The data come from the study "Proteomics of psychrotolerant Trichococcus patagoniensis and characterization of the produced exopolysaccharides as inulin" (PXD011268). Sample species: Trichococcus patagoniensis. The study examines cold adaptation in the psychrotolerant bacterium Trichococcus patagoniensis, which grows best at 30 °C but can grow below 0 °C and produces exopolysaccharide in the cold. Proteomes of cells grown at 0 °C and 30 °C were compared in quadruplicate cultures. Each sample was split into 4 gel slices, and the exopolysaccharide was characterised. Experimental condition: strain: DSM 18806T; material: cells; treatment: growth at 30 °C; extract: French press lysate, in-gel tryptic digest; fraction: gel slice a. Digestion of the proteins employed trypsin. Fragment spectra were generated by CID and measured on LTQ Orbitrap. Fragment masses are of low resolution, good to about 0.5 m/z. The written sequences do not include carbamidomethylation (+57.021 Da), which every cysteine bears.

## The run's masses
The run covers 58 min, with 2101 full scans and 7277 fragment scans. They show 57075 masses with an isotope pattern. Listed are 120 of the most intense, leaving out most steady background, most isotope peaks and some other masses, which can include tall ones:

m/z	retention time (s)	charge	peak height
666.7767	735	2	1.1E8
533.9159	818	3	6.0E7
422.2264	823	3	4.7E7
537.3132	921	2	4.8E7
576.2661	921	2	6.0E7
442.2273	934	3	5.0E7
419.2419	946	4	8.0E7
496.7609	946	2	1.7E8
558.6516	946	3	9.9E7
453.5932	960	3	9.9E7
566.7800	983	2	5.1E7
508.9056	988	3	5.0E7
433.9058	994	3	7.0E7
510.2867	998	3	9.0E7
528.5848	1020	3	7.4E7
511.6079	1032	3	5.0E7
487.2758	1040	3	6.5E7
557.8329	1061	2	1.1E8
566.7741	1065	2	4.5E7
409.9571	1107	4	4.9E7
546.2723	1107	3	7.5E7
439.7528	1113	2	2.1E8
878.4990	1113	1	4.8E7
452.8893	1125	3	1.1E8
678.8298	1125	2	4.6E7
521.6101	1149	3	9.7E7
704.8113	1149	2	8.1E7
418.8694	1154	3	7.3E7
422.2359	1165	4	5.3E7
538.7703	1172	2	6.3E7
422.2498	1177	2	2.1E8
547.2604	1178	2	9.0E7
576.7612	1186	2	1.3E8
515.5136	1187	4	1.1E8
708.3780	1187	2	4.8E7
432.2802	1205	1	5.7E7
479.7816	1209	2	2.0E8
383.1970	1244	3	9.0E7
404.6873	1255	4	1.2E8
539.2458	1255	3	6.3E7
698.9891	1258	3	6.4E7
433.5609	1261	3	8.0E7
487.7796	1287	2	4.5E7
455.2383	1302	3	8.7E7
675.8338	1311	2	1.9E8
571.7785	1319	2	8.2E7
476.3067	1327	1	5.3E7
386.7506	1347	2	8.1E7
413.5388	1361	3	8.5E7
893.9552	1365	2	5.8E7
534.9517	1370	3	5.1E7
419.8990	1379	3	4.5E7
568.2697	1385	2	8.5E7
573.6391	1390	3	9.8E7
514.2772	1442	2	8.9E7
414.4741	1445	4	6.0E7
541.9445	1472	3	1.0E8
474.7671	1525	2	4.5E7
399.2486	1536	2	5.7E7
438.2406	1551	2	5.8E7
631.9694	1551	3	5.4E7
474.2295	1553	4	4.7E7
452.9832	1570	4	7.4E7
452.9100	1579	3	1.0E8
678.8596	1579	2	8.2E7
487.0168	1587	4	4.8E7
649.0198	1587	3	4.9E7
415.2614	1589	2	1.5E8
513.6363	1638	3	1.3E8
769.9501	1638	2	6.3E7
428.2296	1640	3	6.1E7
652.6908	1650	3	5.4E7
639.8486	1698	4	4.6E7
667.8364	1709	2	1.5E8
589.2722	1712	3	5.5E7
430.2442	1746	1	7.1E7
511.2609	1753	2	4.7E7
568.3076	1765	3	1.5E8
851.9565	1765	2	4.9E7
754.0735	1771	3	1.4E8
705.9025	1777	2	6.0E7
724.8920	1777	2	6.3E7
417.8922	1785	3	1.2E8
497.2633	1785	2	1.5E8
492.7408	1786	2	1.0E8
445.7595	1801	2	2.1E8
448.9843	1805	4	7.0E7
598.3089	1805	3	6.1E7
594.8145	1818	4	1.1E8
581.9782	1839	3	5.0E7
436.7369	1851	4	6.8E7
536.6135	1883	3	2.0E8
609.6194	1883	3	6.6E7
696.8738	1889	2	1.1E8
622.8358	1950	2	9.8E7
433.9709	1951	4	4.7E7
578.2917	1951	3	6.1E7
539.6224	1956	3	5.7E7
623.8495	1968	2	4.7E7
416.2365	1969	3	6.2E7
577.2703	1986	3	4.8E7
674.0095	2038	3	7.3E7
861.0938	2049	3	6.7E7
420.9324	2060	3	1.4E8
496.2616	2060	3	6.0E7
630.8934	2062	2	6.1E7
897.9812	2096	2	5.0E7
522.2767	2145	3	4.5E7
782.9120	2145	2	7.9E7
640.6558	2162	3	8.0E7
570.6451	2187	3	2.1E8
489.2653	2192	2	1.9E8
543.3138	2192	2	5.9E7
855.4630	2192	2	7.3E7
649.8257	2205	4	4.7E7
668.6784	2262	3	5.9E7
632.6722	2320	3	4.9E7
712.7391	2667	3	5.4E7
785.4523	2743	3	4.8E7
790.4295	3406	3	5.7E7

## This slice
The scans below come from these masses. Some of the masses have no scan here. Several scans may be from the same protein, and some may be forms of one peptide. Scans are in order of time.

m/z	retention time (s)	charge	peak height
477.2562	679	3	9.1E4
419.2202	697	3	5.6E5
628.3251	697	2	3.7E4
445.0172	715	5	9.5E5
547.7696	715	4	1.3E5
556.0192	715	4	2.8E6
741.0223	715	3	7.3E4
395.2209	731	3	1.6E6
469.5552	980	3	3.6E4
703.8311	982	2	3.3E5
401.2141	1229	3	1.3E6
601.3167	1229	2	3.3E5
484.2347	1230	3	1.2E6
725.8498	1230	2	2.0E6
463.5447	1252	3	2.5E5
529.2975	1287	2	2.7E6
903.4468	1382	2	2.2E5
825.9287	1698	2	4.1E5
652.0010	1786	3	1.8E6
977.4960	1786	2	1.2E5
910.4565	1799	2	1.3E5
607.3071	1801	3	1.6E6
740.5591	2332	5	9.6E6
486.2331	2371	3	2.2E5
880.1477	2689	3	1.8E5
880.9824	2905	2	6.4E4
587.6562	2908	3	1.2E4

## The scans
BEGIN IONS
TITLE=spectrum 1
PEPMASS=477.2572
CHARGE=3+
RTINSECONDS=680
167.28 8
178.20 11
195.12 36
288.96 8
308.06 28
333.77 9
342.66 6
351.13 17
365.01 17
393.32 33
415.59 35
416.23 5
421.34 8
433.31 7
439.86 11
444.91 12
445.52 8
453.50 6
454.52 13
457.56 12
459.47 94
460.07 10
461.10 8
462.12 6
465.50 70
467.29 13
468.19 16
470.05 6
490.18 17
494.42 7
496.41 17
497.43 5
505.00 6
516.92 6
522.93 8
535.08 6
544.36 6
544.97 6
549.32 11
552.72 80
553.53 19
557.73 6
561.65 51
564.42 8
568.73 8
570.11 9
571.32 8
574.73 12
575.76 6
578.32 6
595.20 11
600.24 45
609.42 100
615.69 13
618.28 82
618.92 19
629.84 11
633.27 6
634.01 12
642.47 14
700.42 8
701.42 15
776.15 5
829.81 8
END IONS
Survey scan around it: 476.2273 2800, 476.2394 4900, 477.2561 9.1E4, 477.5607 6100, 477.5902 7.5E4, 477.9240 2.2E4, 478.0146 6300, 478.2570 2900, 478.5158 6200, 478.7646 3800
Assignment: GHIINGHTPVQEK (confident, 99%)
From: Fructose-1,6-bisphosphatase class 3 (fbp, A0A2T5IN67)
Ion assignments: b2+ at 195.12, b3+ at 308.06, y6++ at 351.13, b8++ at 415.59, b4+ at 421.34, b5+ at 535.08, y10++ at 561.65, y5+ at 600.24, y11++ at 618.28, b12++ at 642.47, y6+ at 701.42

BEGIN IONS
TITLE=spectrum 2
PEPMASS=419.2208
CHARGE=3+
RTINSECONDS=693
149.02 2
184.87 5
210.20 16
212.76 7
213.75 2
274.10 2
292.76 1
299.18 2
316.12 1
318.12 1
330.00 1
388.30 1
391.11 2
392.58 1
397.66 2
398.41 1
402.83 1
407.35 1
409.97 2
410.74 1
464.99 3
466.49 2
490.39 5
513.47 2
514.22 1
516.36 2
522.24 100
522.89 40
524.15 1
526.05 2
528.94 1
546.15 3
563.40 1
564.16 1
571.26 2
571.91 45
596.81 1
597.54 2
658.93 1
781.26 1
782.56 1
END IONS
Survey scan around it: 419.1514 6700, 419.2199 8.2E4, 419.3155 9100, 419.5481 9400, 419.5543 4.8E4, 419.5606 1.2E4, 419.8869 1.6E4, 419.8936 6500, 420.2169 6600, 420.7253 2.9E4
Assignment: IVDM(ox)AIAQHNK (confident, 99%)
From: Lipid II isoglutaminyl synthase (glutamine-hydrolyzing) subunit GatD (gatD, A0A2T5IN61)
Ion assignments: a2+ at 184.87, b2+ at 212.76, y8++ at 464.99, y9++ at 522.24, b5+ at 546.15, y10++ at 571.91

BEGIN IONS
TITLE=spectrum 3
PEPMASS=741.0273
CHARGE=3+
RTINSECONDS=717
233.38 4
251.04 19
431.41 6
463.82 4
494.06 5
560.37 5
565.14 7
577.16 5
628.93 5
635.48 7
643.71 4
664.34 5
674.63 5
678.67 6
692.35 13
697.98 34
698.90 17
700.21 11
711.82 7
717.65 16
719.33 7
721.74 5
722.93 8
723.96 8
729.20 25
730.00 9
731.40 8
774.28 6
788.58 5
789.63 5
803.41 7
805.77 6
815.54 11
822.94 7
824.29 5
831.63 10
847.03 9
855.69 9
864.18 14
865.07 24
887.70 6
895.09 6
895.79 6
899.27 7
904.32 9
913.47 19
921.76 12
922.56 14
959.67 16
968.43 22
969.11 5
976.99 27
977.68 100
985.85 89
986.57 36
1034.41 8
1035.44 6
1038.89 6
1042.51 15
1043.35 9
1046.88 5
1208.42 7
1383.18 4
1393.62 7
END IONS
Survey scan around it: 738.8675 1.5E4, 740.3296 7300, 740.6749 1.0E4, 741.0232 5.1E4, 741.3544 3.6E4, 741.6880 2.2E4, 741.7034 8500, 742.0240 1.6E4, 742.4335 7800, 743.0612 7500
Assignment: HIQDTVEAASNEHNDEKRK (confident, 99%)
From: NADH:ubiquinone reductase (non-electrogenic) (C8U37_11119, A0A2T5IJB6)
Ion assignments: b2+ at 251.04, y3+ at 431.41, y7++ at 463.82, b4+ at 494.06, y4+ at 560.37, y10++ at 628.93, y11++ at 664.34, b18+++ at 692.35, y12++ at 700.21, b15++ at 831.63, y15-H2O++ at 855.69, y15++ at 864.18, b16++ at 895.79, y16++ at 921.76, y17-H2O++ at 976.99, y17++ at 985.85, y18++ at 1042.51

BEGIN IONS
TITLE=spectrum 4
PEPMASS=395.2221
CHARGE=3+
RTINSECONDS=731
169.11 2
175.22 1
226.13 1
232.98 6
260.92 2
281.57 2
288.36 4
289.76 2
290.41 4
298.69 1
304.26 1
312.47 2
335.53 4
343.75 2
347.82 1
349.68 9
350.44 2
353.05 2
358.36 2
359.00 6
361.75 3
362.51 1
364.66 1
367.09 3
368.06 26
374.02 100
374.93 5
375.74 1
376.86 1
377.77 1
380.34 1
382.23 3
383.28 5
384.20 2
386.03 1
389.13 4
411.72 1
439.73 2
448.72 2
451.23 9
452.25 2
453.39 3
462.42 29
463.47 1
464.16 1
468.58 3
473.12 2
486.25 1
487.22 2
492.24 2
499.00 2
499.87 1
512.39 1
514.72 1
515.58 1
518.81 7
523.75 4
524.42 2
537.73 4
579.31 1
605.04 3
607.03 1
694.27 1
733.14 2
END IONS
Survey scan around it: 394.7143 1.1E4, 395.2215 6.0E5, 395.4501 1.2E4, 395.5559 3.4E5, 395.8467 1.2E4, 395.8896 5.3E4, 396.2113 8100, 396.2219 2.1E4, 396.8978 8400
Assignment: M(ox)ITKDKYLR (confident, 99%)
From: Fructose-1,6-bisphosphatase class 3 (fbp, A0A2T5IN67)
Ion assignments: a2+ at 232.98, b6++ at 367.09, y3+ at 451.23, y3+ M+1 at 452.25, y7++ at 462.42, y8++ at 518.81, b5+ at 605.04

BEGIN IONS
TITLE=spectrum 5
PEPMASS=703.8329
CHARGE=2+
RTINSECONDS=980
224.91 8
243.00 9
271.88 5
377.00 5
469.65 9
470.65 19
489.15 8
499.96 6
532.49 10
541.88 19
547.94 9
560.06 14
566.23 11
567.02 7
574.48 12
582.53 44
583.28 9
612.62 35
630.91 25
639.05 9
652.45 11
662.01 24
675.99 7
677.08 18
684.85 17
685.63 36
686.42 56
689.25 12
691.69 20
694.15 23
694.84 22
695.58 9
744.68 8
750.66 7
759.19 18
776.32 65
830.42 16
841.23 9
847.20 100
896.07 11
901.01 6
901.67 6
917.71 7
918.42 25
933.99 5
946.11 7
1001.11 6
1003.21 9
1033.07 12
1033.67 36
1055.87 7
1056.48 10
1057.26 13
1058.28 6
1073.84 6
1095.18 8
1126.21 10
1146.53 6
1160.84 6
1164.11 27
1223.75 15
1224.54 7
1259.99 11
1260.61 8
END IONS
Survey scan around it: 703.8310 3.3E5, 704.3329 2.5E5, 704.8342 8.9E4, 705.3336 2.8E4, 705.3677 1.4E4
Assignment: EIMDAANNSGASVK (confident, 99%)
From: Small ribosomal subunit protein uS7 (rpsG, A0A2T5IPA7)
Ion assignments: b2-H2O+ at 224.91, b2+ at 243.00, b4+ at 489.15, b5-H2O+ at 541.88, y6+ at 547.94, b5+ at 560.06, y12++ at 582.53, b6+ at 630.91, y13++ at 639.05, y7+ at 662.01, parent-H2O++ at 694.84, y8-NH3+ at 759.19, y8+ at 776.32, b8-H2O+ at 841.23, y9+ at 847.20, y10+ at 918.42, b9+ at 946.11, b10+ at 1003.21, y11+ at 1033.67, b11-NH3+ at 1057.26, b11-NH3+ M+1 at 1058.28, y12-H2O+ at 1146.53, y12+ at 1164.11

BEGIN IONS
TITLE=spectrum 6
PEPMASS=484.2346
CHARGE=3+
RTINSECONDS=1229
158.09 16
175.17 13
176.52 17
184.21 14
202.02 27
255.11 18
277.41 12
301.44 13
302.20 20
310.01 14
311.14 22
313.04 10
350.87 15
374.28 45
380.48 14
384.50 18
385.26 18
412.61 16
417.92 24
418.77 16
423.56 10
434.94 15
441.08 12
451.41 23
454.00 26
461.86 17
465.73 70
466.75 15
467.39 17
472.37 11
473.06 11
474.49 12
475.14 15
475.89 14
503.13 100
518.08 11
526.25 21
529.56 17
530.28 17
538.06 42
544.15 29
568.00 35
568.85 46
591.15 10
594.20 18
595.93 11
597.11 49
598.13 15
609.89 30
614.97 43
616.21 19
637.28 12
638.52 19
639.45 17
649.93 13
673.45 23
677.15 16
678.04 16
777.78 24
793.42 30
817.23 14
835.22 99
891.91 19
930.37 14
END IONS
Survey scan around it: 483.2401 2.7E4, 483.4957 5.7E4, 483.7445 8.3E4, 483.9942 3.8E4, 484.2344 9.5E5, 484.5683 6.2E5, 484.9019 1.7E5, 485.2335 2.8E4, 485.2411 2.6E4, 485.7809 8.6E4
Assignment: ANTDAAAYGIEQAR (confident, 99%)
From: NADH:ubiquinone reductase (non-electrogenic) (C8U37_11119, A0A2T5IJB6)
Ion assignments: y3+ at 374.28, b10-H2O++ at 465.73, b5+ at 473.06, y4+ at 503.13, b11-H2O++ at 530.28, b6+ at 544.15, b7-H2O+ at 597.11, b7-H2O+ M+1 at 598.13, y5+ at 616.21, b9-H2O+ at 817.23, b9+ at 835.22

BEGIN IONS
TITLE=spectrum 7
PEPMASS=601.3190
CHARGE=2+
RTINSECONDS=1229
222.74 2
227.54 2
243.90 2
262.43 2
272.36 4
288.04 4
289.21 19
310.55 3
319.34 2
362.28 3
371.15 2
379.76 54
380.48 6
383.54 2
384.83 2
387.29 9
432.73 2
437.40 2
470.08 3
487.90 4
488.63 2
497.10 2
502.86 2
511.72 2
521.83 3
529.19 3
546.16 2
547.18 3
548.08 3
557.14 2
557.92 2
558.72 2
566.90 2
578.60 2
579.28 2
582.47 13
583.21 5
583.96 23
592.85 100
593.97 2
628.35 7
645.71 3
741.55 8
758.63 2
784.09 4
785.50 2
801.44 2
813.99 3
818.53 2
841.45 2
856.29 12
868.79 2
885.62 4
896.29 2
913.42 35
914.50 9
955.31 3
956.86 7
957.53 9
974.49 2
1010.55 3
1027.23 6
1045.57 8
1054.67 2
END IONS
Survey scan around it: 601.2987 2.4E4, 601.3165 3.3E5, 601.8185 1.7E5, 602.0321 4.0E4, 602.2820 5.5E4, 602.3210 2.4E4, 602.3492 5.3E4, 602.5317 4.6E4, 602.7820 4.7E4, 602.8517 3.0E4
Assignment: NLTDLARENR (fairly confident, 95%)
From: ATP-dependent Clp protease ATP-binding subunit ClpC (C8U37_12244, A0A2T5IC84)
Ion assignments: y2+ at 289.21, y6++ at 379.76, y7++ at 437.40, y8++ at 487.90, y7-NH3+ at 856.29, b8-NH3+ at 896.29, b8+ at 913.42, b8+ M+1 at 914.50, y8-NH3+ at 957.53, b9-NH3+ at 1010.55

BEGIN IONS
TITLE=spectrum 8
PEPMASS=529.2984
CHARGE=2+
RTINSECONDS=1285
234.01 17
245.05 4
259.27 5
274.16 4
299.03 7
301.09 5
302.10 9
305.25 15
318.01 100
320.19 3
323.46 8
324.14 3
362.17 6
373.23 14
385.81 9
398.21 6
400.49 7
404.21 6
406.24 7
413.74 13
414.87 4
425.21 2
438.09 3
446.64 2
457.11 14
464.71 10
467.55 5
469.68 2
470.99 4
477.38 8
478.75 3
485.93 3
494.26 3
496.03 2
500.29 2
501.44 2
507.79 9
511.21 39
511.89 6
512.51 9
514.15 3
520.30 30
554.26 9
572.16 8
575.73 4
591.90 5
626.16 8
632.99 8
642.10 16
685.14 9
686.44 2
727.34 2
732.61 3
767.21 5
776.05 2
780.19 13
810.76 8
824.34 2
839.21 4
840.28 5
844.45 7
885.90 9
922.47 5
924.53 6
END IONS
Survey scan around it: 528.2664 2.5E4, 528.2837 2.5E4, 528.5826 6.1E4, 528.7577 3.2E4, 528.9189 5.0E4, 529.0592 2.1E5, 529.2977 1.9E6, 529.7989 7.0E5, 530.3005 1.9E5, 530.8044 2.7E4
Assignment: DGKPIEIASK (tentative, 45%)
From: Magnesium-transporting ATPase, P-type 1 (C8U37_11299, A0A2T5IJ40), if the peptide is right
Ion assignments: y2+ at 234.01, b3+ at 301.09, y3+ at 305.25, b4+ at 398.21, b5-NH3+ at 494.26, b5+ at 511.21, parent-H2O++ at 520.30, b8+ at 824.34, y9-H2O+ at 924.53

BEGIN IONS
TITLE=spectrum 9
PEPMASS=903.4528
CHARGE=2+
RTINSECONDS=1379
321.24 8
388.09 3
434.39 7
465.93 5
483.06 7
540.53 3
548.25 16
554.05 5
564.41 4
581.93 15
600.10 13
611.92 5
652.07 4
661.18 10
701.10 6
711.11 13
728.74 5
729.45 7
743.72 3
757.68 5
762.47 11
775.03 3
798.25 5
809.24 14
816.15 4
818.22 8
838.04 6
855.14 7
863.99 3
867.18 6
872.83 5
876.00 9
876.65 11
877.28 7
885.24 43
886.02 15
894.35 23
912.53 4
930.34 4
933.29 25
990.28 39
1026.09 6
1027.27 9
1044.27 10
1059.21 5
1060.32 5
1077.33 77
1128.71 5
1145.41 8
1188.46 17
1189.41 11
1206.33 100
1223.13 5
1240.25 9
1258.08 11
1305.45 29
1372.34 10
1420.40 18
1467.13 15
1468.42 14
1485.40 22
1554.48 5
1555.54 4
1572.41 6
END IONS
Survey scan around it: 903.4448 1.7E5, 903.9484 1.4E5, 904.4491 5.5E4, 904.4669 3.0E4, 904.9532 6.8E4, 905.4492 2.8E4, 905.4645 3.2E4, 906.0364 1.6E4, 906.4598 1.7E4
Assignment: LGSQDVESGGNTLNLSSK (confident, 99%)
From: Peptide/nickel transport system substrate-binding protein (C8U37_12620, A0A2T5IAG4)
Ion assignments: y3+ at 321.24, b5-H2O+ at 483.06, y5+ at 548.25, b6-H2O+ at 581.93, b6+ at 600.10, y6+ at 661.18, a7+ at 701.10, b7-H2O+ at 711.11, y7+ at 762.47, b8-H2O+ at 798.25, y16-H2O++ at 809.24, b8+ at 816.15, y16++ at 818.22, b9-H2O+ at 855.14, y8+ at 876.00, parent-H2O++ at 894.35, b10+ at 930.34, y9+ at 933.29, y10+ at 990.28, b11-NH3+ at 1027.27, b11+ at 1044.27, y11-H2O+ at 1059.21, y11+ at 1077.33, b12+ at 1145.41, y12-H2O+ at 1188.46, y12-H2O+ M+1 at 1189.41, y12+ at 1206.33, b13-H2O+ at 1240.25, y13+ at 1305.45, b14+ at 1372.34, y14+ at 1420.40, b15-NH3+ at 1468.42, b15+ at 1485.40, b16-H2O+ at 1554.48, b16+ at 1572.41

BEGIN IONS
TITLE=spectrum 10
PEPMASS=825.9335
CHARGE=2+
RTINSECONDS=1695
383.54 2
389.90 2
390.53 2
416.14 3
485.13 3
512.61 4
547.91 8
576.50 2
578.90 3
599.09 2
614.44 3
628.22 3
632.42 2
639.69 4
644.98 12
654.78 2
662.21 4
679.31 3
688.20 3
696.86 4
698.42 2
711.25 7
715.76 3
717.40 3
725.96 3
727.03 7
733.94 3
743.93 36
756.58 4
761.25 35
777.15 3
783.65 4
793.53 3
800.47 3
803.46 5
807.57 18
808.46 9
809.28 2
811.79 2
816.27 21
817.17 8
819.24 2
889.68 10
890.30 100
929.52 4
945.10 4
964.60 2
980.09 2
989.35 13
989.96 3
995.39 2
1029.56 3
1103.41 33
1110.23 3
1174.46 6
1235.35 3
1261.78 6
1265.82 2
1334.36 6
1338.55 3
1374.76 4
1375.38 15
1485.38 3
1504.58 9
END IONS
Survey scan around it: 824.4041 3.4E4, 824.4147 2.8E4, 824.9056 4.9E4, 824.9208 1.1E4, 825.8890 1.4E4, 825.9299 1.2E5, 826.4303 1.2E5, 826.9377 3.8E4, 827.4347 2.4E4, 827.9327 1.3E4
Assignment: FQNSANVPVDYVAVK (confident, 99%)
From: Rqc2 homolog RqcH (rqcH, A0A2T5IL44)
Ion assignments: b3+ at 389.90, y4+ at 416.14, b6-NH3+ at 644.98, b6+ at 662.21, y13++ at 688.20, b7+ at 761.25, y8+ at 890.30, y9+ at 989.35, y10+ at 1103.41, y11+ at 1174.46, b11+ at 1235.35, b12+ at 1334.36, y13+ at 1375.38, b14+ at 1504.58

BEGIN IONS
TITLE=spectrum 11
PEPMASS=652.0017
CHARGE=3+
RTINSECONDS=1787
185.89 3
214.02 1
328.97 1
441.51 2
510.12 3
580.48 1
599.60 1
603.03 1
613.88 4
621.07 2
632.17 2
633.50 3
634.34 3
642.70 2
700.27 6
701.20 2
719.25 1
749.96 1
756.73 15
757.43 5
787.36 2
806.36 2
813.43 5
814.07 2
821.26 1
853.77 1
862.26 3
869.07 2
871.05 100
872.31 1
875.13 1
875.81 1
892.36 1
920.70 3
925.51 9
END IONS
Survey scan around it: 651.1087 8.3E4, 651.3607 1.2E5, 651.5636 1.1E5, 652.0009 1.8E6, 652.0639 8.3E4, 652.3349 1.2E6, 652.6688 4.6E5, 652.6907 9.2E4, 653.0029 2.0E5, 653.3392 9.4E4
Assignment: NVDIITDEVTHVDREAK (fairly confident, 90%)
From: NADH:ubiquinone reductase (non-electrogenic) (C8U37_11119, A0A2T5IJB6)
Ion assignments: y13++ at 756.73, y14++ at 813.43, y15++ at 871.05, y16++ at 920.70

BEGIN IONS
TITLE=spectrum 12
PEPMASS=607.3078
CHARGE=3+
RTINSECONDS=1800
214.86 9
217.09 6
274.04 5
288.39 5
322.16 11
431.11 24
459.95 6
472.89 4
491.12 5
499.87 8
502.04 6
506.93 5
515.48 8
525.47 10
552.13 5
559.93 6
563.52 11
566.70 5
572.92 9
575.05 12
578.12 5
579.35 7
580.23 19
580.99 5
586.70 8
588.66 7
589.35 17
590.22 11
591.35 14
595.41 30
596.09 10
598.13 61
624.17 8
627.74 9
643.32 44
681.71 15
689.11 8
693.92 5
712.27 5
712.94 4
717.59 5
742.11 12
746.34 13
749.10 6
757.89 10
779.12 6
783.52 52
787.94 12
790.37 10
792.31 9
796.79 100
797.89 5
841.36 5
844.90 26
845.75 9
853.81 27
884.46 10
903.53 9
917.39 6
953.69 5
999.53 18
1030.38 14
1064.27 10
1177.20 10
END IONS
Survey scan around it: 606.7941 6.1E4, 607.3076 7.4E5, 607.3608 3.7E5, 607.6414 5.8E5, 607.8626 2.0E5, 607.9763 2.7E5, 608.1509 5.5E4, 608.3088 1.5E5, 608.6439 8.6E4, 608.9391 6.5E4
Assignment: INTEDESKIFPEEIR (confident, 99%)
From: Fructose-1,6-bisphosphatase class 3 (fbp, A0A2T5IN67)
Ion assignments: y5++ at 322.16, y9++ at 559.93, b10-H2O++ at 580.23, b10++ at 589.35, y10++ at 624.17, y5+ at 643.32, y11++ at 681.71, y12++ at 746.34, b13-H2O++ at 757.89, y13-H2O++ at 787.94, y6+ at 790.37, y13++ at 796.79, y14-H2O++ at 844.90, y14++ at 853.81, y7+ at 903.53, b8+ at 917.39, b9+ at 1030.38

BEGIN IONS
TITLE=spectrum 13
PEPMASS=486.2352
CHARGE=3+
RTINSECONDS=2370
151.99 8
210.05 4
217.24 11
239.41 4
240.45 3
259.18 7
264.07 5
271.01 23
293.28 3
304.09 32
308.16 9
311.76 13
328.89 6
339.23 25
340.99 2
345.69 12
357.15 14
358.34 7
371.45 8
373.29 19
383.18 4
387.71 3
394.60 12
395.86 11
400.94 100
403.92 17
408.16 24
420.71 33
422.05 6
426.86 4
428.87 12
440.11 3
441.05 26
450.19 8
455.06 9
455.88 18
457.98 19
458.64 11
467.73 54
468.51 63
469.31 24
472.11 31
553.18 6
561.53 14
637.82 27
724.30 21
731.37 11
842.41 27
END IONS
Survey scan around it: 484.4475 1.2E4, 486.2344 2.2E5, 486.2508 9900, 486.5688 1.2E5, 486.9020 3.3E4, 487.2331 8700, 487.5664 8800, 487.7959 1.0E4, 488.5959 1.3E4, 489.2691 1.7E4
Assignment: unidentified

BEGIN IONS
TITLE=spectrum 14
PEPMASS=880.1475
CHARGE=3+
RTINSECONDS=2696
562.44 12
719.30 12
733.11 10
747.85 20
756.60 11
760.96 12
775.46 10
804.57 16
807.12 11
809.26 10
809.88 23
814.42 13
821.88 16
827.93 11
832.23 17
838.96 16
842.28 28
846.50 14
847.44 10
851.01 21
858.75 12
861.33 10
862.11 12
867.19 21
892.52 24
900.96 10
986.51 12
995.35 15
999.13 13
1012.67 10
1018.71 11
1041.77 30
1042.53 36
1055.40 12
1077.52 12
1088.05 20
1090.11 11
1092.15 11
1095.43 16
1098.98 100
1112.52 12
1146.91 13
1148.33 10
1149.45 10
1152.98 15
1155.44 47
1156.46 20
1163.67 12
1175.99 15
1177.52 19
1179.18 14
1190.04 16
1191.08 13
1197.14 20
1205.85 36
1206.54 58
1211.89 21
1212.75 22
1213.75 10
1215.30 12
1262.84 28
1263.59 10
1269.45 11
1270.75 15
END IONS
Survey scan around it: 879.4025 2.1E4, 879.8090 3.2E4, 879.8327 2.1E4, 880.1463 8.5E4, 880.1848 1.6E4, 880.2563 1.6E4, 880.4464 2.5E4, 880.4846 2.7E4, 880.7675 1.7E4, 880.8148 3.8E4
Assignment: unidentified

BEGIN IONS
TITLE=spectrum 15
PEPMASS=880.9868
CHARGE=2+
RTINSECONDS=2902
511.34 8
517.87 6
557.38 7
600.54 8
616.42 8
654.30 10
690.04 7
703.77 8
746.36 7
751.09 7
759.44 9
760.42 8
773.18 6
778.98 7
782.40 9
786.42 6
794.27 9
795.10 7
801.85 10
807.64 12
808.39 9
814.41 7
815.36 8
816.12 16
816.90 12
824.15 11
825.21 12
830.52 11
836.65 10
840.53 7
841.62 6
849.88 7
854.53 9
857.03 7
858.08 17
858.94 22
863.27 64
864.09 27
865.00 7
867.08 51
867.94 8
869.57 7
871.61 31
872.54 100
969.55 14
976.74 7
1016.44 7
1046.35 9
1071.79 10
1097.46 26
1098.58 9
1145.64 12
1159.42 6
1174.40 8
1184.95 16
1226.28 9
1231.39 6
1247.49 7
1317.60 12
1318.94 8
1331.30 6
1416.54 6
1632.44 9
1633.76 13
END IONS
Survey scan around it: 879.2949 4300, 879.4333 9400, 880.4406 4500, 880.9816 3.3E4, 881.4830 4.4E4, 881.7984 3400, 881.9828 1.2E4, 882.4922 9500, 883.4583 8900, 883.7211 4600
Assignment: ALEEANM(ox)KLESRILK (confident, 99%)
Ion assignments: y4-H2O+ at 511.34, a6+ at 600.54, y5+ at 616.42, y14-H2O++ at 836.65, y7-H2O+ at 840.53, parent-H2O++ at 871.61, b9+ at 1016.44, b10+ at 1145.64, y11+ at 1318.94

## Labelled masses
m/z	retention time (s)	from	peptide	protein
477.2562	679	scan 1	GHIINGHTPVQEK	fbp
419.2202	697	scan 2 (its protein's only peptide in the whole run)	IVDM(ox)AIAQHNK	gatD (rests on one peptide)
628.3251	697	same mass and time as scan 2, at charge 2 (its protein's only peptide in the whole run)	IVDM(ox)AIAQHNK	gatD (rests on one peptide)
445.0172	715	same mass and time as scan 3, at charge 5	HIQDTVEAASNEHNDEKRK	NADH:ubiquinone reductase (non-electrogenic) (A0A2T5IJB6)
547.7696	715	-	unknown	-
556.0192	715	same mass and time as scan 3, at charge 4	HIQDTVEAASNEHNDEKRK	NADH:ubiquinone reductase (non-electrogenic) (A0A2T5IJB6)
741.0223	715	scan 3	HIQDTVEAASNEHNDEKRK	NADH:ubiquinone reductase (non-electrogenic) (A0A2T5IJB6)
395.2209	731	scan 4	M(ox)ITKDKYLR	fbp
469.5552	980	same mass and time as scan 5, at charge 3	EIMDAANNSGASVK	rpsG
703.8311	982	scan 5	EIMDAANNSGASVK	rpsG
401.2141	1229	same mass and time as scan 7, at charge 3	NLTDLARENR	ATP-dependent Clp protease ATP-binding subunit ClpC (A0A2T5IC84)
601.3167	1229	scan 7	NLTDLARENR	ATP-dependent Clp protease ATP-binding subunit ClpC (A0A2T5IC84)
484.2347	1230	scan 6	ANTDAAAYGIEQAR	NADH:ubiquinone reductase (non-electrogenic) (A0A2T5IJB6)
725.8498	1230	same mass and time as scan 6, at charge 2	ANTDAAAYGIEQAR	NADH:ubiquinone reductase (non-electrogenic) (A0A2T5IJB6)
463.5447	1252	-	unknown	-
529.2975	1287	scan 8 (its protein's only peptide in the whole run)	DGKPIEIASK (only a guess)	Magnesium-transporting ATPase, P-type 1 (A0A2T5IJ40), if the peptide is right (rests on one peptide)
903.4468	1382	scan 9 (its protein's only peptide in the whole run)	LGSQDVESGGNTLNLSSK	Peptide/nickel transport system substrate-binding protein (A0A2T5IAG4) (rests on one peptide)
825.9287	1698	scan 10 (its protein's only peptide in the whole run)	FQNSANVPVDYVAVK	rqcH (rests on one peptide)
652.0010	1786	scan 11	NVDIITDEVTHVDREAK	NADH:ubiquinone reductase (non-electrogenic) (A0A2T5IJB6)
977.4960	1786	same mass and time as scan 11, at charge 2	NVDIITDEVTHVDREAK	NADH:ubiquinone reductase (non-electrogenic) (A0A2T5IJB6)
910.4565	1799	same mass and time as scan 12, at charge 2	INTEDESKIFPEEIR	fbp
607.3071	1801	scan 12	INTEDESKIFPEEIR	fbp
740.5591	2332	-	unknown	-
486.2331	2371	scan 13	unknown	-
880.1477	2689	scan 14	unknown	-
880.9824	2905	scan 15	ALEEANM(ox)KLESRILK	-
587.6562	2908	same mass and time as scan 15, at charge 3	ALEEANM(ox)KLESRILK	-

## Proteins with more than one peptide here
- Scans 1, 4 and 12: 3 peptides of Fructose-1,6-bisphosphatase class 3 (fbp, A0A2T5IN67). These scans cover residues 1-9, 290-304 and 535-547 of its 661 residues.
- Scans 3, 6 and 11: 3 peptides of NADH:ubiquinone reductase (non-electrogenic) (C8U37_11119, A0A2T5IJB6). These scans cover residues 75-91, 140-158 and 266-279 of its 622 residues.